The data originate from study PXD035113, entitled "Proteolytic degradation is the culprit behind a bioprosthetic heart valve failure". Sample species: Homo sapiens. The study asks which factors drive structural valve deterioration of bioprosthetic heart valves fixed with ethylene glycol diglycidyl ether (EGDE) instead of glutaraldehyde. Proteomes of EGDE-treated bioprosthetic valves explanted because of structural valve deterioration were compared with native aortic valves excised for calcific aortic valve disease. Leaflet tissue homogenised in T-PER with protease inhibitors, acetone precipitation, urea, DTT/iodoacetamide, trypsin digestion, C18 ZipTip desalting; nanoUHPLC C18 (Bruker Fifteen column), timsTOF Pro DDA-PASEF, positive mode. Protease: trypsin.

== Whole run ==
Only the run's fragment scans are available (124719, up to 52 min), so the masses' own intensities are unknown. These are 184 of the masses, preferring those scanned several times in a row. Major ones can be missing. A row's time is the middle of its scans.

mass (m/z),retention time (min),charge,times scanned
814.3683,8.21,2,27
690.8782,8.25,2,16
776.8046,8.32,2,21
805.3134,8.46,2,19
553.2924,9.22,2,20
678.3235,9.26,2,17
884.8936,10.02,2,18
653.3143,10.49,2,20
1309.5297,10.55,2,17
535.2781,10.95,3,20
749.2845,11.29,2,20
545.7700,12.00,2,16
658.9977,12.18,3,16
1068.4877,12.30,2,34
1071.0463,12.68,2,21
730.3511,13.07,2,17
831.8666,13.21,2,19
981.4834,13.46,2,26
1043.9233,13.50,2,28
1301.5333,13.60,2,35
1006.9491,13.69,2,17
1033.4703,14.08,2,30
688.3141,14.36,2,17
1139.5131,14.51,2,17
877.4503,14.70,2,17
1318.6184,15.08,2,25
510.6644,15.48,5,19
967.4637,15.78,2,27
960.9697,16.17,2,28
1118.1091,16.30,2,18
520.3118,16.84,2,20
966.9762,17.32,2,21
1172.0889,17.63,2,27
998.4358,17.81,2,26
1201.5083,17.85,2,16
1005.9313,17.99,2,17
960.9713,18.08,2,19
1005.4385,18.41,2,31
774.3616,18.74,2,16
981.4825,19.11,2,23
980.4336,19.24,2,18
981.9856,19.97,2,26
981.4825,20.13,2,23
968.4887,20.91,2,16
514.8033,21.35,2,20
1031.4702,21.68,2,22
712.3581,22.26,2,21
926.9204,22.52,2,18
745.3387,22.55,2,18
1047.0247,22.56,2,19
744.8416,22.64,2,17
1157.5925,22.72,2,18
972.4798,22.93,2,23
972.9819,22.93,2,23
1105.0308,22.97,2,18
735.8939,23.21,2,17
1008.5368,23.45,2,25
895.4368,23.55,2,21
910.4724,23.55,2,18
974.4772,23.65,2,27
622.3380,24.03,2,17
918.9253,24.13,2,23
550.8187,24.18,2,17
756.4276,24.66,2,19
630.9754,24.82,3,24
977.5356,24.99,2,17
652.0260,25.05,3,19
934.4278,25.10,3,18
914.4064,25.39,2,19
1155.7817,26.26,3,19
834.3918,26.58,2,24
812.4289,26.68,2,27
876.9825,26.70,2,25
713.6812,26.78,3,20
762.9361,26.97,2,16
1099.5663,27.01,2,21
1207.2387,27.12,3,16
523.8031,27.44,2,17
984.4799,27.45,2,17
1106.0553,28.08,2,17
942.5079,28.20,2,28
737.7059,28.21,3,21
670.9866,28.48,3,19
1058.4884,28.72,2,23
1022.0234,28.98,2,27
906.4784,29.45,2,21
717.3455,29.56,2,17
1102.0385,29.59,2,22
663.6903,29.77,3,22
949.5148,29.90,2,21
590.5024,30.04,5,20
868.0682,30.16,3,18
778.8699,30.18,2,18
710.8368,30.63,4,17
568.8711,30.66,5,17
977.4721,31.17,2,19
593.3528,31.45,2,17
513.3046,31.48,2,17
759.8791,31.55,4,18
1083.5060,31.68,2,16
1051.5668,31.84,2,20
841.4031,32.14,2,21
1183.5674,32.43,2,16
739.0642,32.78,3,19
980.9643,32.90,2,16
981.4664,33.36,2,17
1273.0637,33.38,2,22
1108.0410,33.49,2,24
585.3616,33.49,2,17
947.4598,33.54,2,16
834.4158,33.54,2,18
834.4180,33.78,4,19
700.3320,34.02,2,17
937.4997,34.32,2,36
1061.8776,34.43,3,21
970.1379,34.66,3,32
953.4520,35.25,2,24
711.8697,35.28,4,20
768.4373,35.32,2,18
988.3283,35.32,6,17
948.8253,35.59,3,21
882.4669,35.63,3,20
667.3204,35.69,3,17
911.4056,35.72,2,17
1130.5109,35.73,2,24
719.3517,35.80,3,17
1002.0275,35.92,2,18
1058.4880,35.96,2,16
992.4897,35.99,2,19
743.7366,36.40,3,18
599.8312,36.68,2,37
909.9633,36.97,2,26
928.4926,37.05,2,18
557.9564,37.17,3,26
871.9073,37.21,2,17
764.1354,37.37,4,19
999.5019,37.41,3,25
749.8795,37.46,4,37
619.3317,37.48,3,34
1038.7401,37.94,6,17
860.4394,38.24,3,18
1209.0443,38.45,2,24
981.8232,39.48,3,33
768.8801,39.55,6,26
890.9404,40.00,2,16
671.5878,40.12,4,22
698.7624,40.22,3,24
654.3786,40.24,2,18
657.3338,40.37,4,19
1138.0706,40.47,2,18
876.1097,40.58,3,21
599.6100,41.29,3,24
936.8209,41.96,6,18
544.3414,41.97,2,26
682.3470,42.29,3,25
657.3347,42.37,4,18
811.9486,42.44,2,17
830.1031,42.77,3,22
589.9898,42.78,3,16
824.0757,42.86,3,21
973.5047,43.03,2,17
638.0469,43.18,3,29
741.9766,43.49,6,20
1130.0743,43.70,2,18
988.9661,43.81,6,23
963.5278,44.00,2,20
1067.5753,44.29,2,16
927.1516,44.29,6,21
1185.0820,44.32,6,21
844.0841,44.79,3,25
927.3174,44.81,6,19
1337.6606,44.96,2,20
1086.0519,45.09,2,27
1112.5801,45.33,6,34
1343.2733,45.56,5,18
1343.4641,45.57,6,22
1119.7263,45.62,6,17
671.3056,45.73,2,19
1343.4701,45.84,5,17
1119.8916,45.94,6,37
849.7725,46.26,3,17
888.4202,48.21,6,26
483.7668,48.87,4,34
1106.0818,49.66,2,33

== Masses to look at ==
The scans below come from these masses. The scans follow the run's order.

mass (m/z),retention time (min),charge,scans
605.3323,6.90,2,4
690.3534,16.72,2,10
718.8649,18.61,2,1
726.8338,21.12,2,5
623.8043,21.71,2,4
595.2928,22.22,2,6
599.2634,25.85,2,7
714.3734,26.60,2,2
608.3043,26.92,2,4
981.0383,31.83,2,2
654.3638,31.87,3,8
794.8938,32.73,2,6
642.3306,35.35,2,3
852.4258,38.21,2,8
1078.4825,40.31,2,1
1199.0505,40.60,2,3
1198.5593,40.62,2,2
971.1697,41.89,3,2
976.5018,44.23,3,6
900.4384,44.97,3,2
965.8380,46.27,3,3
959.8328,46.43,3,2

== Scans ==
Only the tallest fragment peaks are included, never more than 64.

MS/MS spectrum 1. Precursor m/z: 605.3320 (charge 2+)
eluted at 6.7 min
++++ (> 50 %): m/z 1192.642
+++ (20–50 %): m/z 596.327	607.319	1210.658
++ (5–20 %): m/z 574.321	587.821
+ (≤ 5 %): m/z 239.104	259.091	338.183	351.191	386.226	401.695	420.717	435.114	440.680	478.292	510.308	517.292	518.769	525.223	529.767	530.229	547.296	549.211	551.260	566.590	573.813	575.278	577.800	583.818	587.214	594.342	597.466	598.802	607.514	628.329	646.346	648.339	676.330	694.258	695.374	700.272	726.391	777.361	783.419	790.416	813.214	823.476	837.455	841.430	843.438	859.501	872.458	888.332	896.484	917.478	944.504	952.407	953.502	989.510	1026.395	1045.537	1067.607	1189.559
Matched peaks:
- y4, 517.29
- y5, 646.35
- y6++, 420.72
- y7, 953.50
- y5-H2O, 628.33
- b4-NH3, 547.30
- b5-NH3, 676.33
- b5-H2O++, 338.18
- b7-NH3, 917.48
- b8-H2O, 1045.54
- p-H2O++, 596.33
Candidate peptides:
#1 QKLH[Carbamidomethyl]ELQEK | possible, 60%
#2 QK[Carbamidomethyl]LHELQEK | unlikely, 10%
#3 something else | unlikely, 30%
Too few site-determining ions to place the modification firmly.

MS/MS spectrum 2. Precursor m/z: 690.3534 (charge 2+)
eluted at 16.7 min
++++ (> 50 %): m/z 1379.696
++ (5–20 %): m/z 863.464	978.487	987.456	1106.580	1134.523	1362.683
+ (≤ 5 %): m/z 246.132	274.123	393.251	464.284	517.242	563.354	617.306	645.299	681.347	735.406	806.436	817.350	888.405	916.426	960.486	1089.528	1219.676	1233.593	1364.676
Matched peaks:
- y3, 393.25
- y4, 464.28
- y5, 563.35
- y7, 735.41
- y8, 806.44
- y9, 863.46
- y10, 978.49
- y11, 1106.58
- y12, 1219.68
- b2, 274.12
- b4, 517.24
- b6, 645.30
- b8, 817.35
- b9, 916.43
- b10, 987.46
- b11, 1134.52
- b12, 1233.59
- b12++, 617.31
- y10-H2O, 960.49
- p-H2O++, 681.35
- p, 1379.70
Candidate peptides:
#1 C[Carbamidomethyl]LKDGAGDVAFVK | confident, 99%

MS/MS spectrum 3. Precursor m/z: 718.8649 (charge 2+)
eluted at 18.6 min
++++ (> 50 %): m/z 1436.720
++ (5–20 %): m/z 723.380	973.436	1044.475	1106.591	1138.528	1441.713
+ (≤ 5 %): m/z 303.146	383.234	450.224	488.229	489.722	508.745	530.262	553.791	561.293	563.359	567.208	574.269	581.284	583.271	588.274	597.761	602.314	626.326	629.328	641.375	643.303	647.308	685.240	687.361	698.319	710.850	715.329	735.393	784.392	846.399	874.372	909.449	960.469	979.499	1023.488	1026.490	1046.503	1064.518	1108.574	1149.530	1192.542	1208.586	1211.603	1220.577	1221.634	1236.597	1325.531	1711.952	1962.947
Compared with scan 2, this peptide measures about 57.02 Da heavier. Shared peaks include that scan's y5, y7 and y11. Shifted by that mass: scan 2's b4 to 574.27, b8 to 874.37, b9 to 973.44, b10 to 1044.48.
Matched peaks:
- y5, 563.36
- y7, 735.39
- y11, 1106.59
- y11++, 553.79
- b4, 574.27
- b8, 874.37
- b9, 973.44
- b10, 1044.48
- y10-H2O, 960.47
- a2, 303.15
- p, 1436.72
Candidate peptides:
#1 [Carbamidomethyl]-C[Carbamidomethyl]LKDGAGDVAFVK | likely, 70%
#2 something else | unlikely, 30%

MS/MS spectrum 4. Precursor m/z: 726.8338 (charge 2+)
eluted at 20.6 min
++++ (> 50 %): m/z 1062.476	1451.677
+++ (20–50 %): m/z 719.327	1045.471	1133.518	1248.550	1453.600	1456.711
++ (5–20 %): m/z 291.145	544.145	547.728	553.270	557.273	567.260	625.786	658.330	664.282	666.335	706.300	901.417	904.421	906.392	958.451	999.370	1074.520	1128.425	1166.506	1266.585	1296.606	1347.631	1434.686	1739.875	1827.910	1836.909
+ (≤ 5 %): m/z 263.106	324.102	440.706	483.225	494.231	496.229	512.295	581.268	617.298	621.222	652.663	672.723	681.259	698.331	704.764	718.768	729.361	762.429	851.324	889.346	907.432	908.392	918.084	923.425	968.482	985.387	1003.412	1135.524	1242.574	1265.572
Matched peaks:
- y11, 1266.59
- b8, 906.39
- b10, 1133.52
- b10++, 567.26
- b11, 1248.55
- b12, 1347.63
- b9-NH3, 1003.41
Candidate peptides:
#1 DAPDHQELNLDVS | likely, 75%
#2 something else | unlikely, 25%

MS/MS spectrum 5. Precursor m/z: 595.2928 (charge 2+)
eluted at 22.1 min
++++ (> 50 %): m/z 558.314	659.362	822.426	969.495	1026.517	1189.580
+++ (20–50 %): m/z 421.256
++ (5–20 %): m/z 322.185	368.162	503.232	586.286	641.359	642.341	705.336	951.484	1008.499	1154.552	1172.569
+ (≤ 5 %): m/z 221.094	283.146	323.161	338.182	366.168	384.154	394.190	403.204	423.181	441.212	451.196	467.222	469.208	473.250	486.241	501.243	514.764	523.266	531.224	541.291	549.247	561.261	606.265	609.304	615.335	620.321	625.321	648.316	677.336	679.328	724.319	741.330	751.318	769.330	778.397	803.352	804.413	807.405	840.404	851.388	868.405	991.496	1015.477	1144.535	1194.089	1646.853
Matched peaks:
- y2, 322.19
- y3, 421.26
- y4, 558.31
- y5, 659.36
- y6, 822.43
- y7, 969.50
- y8, 1026.52
- b2, 221.09
- b3, 368.16
- b4, 531.22
- b6, 769.33
- b7, 868.41
- b8, 1015.48
- y4-NH3, 541.29
- y5-NH3, 642.34
- y6-H2O, 804.41
- y6-NH3++, 403.20
- y7-H2O, 951.48
- y8-H2O, 1008.50
- b6-H2O, 751.32
- a4, 503.23
- a7, 840.40
- p-H2O++, 586.29
- p, 1189.58
- internal-THV, 338.18
- internal-GFYT, 469.21
- internal-YTHV, 501.24
- internal-FYTH, 549.25
Candidate peptides:
#1 YGFYTHVFR | confident, 99%

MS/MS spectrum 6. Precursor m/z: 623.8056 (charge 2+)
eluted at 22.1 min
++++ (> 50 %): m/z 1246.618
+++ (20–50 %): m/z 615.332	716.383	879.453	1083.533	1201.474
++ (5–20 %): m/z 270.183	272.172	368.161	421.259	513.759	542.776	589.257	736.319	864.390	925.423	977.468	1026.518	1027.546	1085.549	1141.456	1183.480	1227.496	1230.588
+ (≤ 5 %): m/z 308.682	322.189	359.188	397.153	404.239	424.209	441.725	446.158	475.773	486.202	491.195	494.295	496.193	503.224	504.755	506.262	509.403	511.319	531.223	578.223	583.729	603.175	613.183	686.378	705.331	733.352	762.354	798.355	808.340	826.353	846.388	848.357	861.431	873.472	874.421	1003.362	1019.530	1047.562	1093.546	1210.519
Compared with scan 5, the neutral mass is about 57.03 Da heavier. The peaks in common include that scan's b3, b4, y2 and y3. Moved by the same mass: that scan's b6 to 826.35, b7 to 925.42, y4 to 615.33, y5 to 716.38, y6 to 879.45.
Matched peaks:
- y2, 322.19
- y3, 421.26
- y4, 615.33
- y5, 716.38
- y6, 879.45
- y7, 1026.52
- y7++, 513.76
- y8, 1083.53
- b3, 368.16
- b4, 531.22
- b6, 826.35
- b7, 925.42
- y6-H2O, 861.43
- y7-H2O++, 504.76
- b6-H2O, 808.34
- a6, 798.36
Candidate peptides:
#1 YGFYTH[Carbamidomethyl]VFR | probable, 90%

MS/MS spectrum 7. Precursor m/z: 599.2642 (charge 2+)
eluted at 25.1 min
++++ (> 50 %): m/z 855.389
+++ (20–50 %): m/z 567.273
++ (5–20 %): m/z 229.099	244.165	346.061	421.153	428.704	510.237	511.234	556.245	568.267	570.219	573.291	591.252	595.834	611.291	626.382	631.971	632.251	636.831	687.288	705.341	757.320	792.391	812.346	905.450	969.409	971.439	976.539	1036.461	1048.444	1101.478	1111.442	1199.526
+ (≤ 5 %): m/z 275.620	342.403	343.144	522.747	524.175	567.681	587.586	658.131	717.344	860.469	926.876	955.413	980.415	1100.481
Matched peaks:
- y4, 611.29
- y6, 855.39
- y7, 969.41
- y8, 1100.48
- b2, 229.10
- b3, 343.14
- y8-CH4SO, 1036.46
- internal-M[Oxidation]C[Carbamidomethyl]I, 421.15
Candidate peptides:
#1 PMNPM[Oxidation]C[Carbamidomethyl]IYR | likely, 75%
#2 PMNP[Oxidation]MC[Carbamidomethyl]IYR | unlikely, 25%
Too few site-determining ions to place the modification firmly.

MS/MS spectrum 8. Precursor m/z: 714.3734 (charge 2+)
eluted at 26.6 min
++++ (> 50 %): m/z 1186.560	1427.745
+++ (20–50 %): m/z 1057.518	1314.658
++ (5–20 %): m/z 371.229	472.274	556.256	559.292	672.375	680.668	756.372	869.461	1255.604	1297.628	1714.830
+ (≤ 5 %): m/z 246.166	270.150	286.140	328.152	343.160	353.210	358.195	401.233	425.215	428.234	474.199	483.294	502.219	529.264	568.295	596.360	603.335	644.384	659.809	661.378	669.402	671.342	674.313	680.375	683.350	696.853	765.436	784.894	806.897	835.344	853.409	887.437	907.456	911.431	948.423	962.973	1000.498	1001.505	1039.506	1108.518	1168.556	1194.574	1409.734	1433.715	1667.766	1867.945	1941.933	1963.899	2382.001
Matched peaks:
- y3, 425.22
- y4, 556.26
- y6, 756.37
- y7, 869.46
- y8, 1000.50
- y9, 1057.52
- y9++, 529.26
- y10, 1186.56
- y11, 1314.66
- b3, 371.23
- b5, 559.29
- b6, 672.38
- y9-H2O, 1039.51
- y10-H2O, 1168.56
- y11-NH3, 1297.63
- b8-NH3++, 428.23
- a6, 644.38
- p, 1427.75
- y8 isotope, 1001.51
Candidate peptides:
#1 LKEGMLSIMSYR | confident, 99%
Likely interfering peptide: TPEVTC[Carbamidomethyl]VVVDVSHEDPEVK/3 at m/z 713.68, with b3 328.15, y4 472.27, y7 853.41, b15 1667.77

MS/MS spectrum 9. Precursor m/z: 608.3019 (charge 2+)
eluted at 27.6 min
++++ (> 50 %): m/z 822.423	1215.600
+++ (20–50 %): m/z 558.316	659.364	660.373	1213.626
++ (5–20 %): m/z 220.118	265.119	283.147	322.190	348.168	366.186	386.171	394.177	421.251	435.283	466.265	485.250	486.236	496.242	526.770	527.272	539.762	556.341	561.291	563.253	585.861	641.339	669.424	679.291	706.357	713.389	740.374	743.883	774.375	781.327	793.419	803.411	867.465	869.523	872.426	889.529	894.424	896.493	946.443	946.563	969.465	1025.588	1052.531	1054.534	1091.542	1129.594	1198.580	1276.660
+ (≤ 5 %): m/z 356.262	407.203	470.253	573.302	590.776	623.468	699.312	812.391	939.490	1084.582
Matched peaks: none made
Candidate peptides: unidentified

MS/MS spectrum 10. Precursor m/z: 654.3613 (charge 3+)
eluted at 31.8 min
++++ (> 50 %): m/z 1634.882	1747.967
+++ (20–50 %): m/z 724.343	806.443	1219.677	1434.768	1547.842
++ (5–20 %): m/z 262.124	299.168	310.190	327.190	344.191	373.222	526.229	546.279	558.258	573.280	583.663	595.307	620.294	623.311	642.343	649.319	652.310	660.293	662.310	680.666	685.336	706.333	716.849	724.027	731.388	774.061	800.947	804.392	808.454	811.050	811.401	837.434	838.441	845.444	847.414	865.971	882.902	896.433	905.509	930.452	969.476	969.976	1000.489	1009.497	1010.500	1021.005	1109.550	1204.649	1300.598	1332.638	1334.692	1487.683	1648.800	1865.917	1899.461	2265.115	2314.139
Matched peaks:
- y7, 806.44
- y8, 905.51
- y11, 1219.68
- y13, 1434.77
- y14, 1547.84
- y15, 1634.88
- y16, 1747.97
- y6-NH3, 642.34
- y16-NH3++, 865.97
Candidate peptides:
#1 NVLSLTNKGEVFNELVGK | probable, 90%

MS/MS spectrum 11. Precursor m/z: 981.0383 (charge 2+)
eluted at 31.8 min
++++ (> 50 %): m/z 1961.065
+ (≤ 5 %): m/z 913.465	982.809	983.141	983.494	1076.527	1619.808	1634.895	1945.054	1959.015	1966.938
Matched peaks:
- y15, 1634.90
- p, 1961.07
Candidate peptides:
#1 NVLSLTNKGEVFNELVGK | possible, 60%
#2 something else | possible, 40%

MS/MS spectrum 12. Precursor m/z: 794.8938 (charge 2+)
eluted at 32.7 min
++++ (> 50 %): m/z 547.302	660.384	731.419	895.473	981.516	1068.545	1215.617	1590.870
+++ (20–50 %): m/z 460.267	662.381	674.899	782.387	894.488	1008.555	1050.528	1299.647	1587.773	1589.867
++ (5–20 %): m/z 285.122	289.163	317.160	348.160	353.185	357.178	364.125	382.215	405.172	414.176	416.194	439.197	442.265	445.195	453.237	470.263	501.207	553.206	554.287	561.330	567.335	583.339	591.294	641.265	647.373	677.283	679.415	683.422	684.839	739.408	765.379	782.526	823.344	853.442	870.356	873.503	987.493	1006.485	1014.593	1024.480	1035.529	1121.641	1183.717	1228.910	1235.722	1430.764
Matched peaks:
- y3, 460.27
- y4, 547.30
- y5, 660.38
- y6, 731.42
- y7, 894.49
- y8, 981.52
- y9, 1068.55
- y10, 1215.62
- y9-H2O, 1050.53
- y11-NH3, 1299.65
- b8-H2O, 677.28
- b11-H2O, 1024.48
Candidate peptides:
#1 ASGGTFSSYAISWVR | confident, 99%

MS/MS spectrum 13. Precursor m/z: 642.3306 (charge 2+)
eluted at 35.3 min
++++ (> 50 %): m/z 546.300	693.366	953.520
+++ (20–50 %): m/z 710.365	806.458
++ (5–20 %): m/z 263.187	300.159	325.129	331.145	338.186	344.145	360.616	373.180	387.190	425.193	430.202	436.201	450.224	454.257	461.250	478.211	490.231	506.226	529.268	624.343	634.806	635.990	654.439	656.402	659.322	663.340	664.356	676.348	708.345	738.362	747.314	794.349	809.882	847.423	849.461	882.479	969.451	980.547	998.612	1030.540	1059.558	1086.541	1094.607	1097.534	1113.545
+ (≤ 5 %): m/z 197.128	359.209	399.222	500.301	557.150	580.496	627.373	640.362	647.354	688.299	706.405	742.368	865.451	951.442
Matched peaks:
- y5, 546.30
- y6, 693.37
- y7, 806.46
- y8, 953.52
- y9, 1113.55
- b3, 331.15
- b4, 478.21
- b6, 738.36
- y5-NH3, 529.27
- y6-NH3, 676.35
- y6-H2O++, 338.19
- a6, 710.37
Candidate peptides:
#1 GLC[Carbamidomethyl]FLFGSNLR | confident, 99%

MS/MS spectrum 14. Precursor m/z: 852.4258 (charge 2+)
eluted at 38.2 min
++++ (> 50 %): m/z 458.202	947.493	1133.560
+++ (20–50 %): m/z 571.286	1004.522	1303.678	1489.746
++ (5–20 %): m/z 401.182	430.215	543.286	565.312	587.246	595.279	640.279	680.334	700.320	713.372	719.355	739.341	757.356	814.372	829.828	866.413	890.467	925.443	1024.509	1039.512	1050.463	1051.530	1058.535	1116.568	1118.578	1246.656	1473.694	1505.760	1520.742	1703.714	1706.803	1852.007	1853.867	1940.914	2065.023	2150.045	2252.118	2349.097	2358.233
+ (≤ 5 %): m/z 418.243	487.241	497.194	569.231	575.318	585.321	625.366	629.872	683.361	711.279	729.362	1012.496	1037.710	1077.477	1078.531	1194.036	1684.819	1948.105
Matched peaks:
- y5, 565.31
- y6, 680.33
- y8, 890.47
- y9, 947.49
- y10, 1133.56
- y11, 1246.66
- y12, 1303.68
- y13, 1489.75
- b3, 401.18
- b4, 458.20
- b5, 571.29
- b6, 757.36
- b7, 814.37
- b9, 1024.51
- b6-H2O, 739.34
Candidate peptides:
#1 DVWGIE[Carbamidomethyl]GPIDAAFTR | likely, 65%
#2 something else | unlikely, 35%

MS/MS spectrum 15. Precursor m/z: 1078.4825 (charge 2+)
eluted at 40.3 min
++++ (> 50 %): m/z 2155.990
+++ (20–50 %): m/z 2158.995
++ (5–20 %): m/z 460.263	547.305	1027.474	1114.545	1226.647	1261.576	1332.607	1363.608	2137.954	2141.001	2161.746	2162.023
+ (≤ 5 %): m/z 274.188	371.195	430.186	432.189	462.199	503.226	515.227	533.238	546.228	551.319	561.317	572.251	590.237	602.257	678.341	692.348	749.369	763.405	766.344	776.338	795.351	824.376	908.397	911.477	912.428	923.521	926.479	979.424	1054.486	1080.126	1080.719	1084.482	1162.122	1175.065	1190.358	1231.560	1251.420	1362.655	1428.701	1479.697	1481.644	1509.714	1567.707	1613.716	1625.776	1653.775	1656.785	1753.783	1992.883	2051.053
Matched peaks:
- y2, 274.19
- y3, 460.26
- y4, 547.31
- y5, 678.34
- y6, 749.37
- y7, 912.43
- y8, 1027.47
- y9, 1084.48
- y10, 1231.56
- y11, 1332.61
- y12, 1479.70
- b4, 462.20
- b5, 533.24
- b8, 824.38
- b5-H2O, 515.23
- b6-H2O, 602.26
- b10-H2O, 1054.49
Candidate peptides:
#1 LSC[Carbamidomethyl]TASGFTFGDYAMSWVR | confident, 99%

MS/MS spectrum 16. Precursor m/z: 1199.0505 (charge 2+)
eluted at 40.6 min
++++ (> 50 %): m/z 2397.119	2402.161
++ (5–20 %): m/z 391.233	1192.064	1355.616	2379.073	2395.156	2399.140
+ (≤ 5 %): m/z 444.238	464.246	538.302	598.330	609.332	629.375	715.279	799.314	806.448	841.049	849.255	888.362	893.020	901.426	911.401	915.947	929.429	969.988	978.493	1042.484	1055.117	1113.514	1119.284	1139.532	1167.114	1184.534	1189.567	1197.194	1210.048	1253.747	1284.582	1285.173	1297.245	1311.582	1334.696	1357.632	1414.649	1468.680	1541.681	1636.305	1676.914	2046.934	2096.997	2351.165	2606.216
Matched peaks:
- y3, 391.23
- y4, 538.30
- y5, 609.33
- y10, 1113.51
- y11, 1184.53
- y13, 1355.62
- y14, 1468.68
- b6, 715.28
- b9, 1042.48
- b12, 1284.58
- b8-H2O, 911.40
Candidate peptides:
#1 GYEAMYTLLGNAN[Deamidated]GATC[Carbamidomethyl]AFPFK | likely, 80%
#2 something else | unlikely, 20%

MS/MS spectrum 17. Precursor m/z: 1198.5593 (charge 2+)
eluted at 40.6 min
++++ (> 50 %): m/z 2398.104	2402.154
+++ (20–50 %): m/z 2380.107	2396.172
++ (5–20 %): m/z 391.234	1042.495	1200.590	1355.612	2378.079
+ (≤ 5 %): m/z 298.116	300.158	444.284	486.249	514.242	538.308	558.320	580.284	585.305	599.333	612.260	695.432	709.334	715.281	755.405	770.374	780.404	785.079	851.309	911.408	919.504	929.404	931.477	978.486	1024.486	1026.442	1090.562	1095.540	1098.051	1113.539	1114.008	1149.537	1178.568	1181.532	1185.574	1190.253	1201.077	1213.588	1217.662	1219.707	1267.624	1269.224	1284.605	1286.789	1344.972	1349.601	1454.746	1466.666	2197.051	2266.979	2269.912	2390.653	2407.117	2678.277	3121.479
Matched peaks:
- y3, 391.23
- y4, 538.31
- b6, 715.28
- b8, 929.40
- b9, 1042.50
- b12, 1284.61
- b8-H2O, 911.41
- b9-H2O, 1024.49
Candidate peptides:
#1 GYEAMYTLLGNANGATC[Carbamidomethyl]AFPFK | probable, 90%

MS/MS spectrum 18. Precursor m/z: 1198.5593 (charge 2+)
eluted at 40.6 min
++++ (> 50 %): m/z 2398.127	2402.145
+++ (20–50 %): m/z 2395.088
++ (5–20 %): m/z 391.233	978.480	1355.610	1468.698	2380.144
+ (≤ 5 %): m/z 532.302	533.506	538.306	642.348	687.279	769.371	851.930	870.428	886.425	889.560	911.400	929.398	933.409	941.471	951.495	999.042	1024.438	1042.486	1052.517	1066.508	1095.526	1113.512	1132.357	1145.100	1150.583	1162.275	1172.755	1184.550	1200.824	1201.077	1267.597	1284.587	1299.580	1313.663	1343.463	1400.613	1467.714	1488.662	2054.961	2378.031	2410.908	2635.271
Same precursor as scan 17 and at about the same time. Recurring here: that scan's b8, b9, b12, y3 and y4.
Matched peaks:
- y3, 391.23
- y4, 538.31
- y6, 769.37
- y7, 870.43
- y8, 941.47
- y14, 1467.71
- b8, 929.40
- b9, 1042.49
- b12, 1284.59
- b8-H2O, 911.40
Candidate peptides:
#1 GYEAMYTLLGNANGATC[Carbamidomethyl]AFPFK | probable, 90%

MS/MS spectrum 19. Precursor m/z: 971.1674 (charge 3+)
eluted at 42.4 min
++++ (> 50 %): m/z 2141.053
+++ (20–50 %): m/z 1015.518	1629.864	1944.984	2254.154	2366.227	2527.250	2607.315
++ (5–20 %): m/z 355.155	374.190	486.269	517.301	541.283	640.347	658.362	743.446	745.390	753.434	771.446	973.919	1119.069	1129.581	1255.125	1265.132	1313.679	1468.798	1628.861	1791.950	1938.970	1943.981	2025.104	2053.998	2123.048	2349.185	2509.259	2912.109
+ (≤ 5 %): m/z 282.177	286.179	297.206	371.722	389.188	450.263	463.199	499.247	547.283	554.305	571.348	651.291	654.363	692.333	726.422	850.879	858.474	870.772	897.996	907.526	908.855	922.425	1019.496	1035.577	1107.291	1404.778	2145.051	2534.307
Matched peaks:
- y5, 517.30
- y16, 1628.86
- y17, 1791.95
- y18, 1938.97
- y19, 2054.00
- y20, 2141.05
- y21, 2254.15
- y23, 2527.25
- y24++, 1313.68
- b3, 286.18
- b6, 658.36
- b7, 771.45
- b8, 858.47
- y20-H2O, 2123.05
- y21-NH3++, 1119.07
- y22-H2O, 2349.19
- y23-H2O, 2509.26
- y23-H2O++, 1255.13
- b6-H2O, 640.35
- b7-H2O, 753.43
- a7, 743.45
- y16 isotope, 1629.86
Candidate peptides:
#1 ATLVC[Carbamidomethyl]LISDFYP[Oxidation]GAVTVAWKADSSPVK | unlikely, 25%
#2 ATLVC[Carbamidomethyl]LISDFYPGAVTVAW[Oxidation]KADSSPVK | unlikely, 10%
#3 something else | likely, 65%
Too few site-determining ions to place the modification firmly.

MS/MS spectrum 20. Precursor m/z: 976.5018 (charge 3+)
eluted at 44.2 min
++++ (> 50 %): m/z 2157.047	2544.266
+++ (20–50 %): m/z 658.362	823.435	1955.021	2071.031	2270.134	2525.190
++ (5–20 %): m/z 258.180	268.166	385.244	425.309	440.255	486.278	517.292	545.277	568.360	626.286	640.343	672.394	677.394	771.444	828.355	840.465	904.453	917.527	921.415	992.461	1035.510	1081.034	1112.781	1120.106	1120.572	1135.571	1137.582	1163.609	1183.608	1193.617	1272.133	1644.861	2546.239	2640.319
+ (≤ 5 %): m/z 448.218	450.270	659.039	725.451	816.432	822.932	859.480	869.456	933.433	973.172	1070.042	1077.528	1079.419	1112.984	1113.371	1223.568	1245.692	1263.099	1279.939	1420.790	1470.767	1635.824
Matched peaks:
- y5, 517.29
- y16, 1644.86
- y16++, 822.93
- y19++, 1035.51
- y20, 2157.05
- y21, 2270.13
- y21++, 1135.57
- y23++, 1272.13
- b4, 385.24
- b5, 545.28
- b6, 658.36
- b7, 771.44
- b10, 1120.57
- y22-NH3++, 1183.61
- b3-H2O, 268.17
- b6-H2O, 640.34
- b8-H2O, 840.47
- a3, 258.18
- internal-LVC[Carbamidomethyl]L, 486.28
Candidate peptides:
#1 ATLVC[Carbamidomethyl]LISDFYPGAVTVAW[Dioxidation]KADSSPVK | unlikely, 35%
#2 something else | likely, 65%

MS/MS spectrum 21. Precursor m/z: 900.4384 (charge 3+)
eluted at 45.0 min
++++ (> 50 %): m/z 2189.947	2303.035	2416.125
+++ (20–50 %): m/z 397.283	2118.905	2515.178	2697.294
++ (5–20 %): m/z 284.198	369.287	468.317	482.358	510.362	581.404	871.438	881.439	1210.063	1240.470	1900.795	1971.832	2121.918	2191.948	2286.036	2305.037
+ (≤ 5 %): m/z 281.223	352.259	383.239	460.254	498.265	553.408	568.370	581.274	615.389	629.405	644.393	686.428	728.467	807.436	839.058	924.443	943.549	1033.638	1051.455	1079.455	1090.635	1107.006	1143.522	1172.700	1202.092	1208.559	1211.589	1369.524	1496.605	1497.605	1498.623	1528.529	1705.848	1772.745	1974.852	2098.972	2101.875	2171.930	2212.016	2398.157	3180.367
Matched peaks: none made
Candidate peptides: no confident match

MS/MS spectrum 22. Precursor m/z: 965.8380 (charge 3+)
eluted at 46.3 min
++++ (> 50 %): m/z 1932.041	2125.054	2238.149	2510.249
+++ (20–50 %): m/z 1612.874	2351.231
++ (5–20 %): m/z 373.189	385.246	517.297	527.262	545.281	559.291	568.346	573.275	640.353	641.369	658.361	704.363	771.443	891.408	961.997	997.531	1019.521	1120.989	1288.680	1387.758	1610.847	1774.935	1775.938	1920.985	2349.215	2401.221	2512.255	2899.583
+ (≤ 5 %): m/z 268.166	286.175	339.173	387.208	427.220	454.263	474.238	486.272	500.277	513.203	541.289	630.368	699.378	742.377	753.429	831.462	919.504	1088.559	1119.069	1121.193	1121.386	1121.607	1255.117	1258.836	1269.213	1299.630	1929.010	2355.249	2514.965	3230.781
Matched peaks:
- y5, 517.30
- y8, 831.46
- y10, 1088.56
- y12, 1288.68
- y13, 1387.76
- y16, 1612.87
- y17, 1775.94
- y18++, 962.00
- y19++, 1019.52
- y20, 2125.05
- y21, 2238.15
- y22, 2351.23
- b3, 286.18
- b4, 385.25
- b5, 545.28
- b6, 658.36
- b7, 771.44
- y5-NH3, 500.28
- b3-H2O, 268.17
- b5-H2O, 527.26
- b6-H2O, 640.35
- b7-H2O, 753.43
- a6, 630.37
- internal-LVC[Carbamidomethyl], 373.19
- internal-C[Carbamidomethyl]LI, 387.21
- internal-TLVC[Carbamidomethyl], 474.24
- internal-LVC[Carbamidomethyl]L, 486.27
Candidate peptides:
#1 ATLVC[Carbamidomethyl]LISDFYPGAVTVAWKADSSPVK | confident, 99%

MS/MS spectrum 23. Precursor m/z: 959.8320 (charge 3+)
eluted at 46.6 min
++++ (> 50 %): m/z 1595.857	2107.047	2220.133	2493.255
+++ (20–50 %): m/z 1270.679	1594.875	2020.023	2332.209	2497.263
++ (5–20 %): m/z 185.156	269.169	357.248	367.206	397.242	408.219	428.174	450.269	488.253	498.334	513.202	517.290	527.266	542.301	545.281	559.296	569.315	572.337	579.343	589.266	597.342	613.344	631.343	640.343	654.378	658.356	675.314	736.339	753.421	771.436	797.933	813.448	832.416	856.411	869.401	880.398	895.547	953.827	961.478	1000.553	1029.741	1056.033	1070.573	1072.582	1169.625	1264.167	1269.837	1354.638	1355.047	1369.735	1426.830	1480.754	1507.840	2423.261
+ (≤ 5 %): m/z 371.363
Matched peaks:
- y5, 517.29
- y8, 813.45
- y10, 1070.57
- y11, 1169.63
- y12, 1270.68
- y13, 1369.74
- y16, 1594.88
- y16++, 797.93
- y19, 2020.02
- y20, 2107.05
- y21, 2220.13
- y23, 2493.26
- b5, 545.28
- b6, 658.36
- b7, 771.44
- y15-NH3, 1480.75
- b5-H2O, 527.27
- b6-H2O, 640.34
- b7-H2O, 753.42
- p-H2O+++, 953.83
- internal-SDFY, 513.20
Candidate peptides:
#1 ATLVC[Carbamidomethyl]LISDFYPGAVTVAWKAD[Dehydrated]SSPVK | unlikely, 30%
#2 something else | likely, 70%

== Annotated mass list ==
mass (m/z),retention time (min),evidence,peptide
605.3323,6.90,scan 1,QKLH[Carbamidomethyl]ELQEK (uncertain)
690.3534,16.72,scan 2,C[Carbamidomethyl]LKDGAGDVAFVK
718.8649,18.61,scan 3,[Carbamidomethyl]-C[Carbamidomethyl]LKDGAGDVAFVK (uncertain)
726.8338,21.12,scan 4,DAPDHQELNLDVS (uncertain)
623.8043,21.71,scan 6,YGFYTH[Carbamidomethyl]VFR
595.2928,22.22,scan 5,YGFYTHVFR
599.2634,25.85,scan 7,PMNPM[Oxidation]C[Carbamidomethyl]IYR (site uncertain)
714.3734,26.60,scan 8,LKEGMLSIMSYR
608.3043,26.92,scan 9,unassigned
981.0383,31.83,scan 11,NVLSLTNKGEVFNELVGK (uncertain)
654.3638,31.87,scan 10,NVLSLTNKGEVFNELVGK
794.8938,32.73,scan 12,ASGGTFSSYAISWVR
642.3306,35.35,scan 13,GLC[Carbamidomethyl]FLFGSNLR
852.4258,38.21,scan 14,DVWGIE[Carbamidomethyl]GPIDAAFTR (uncertain)
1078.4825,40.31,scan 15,LSC[Carbamidomethyl]TASGFTFGDYAMSWVR
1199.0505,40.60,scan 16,GYEAMYTLLGNAN[Deamidated]GATC[Carbamidomethyl]AFPFK (uncertain)
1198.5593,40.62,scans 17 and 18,GYEAMYTLLGNANGATC[Carbamidomethyl]AFPFK
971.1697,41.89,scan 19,ATLVC[Carbamidomethyl]LISDFYP[Oxidation]GAVTVAWKADSSPVK (only a guess)
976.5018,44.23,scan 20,ATLVC[Carbamidomethyl]LISDFYPGAVTVAW[Dioxidation]KADSSPVK (only a guess)
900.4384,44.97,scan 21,unassigned
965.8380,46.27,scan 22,ATLVC[Carbamidomethyl]LISDFYPGAVTVAWKADSSPVK
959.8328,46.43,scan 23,ATLVC[Carbamidomethyl]LISDFYPGAVTVAWKAD[Dehydrated]SSPVK (only a guess)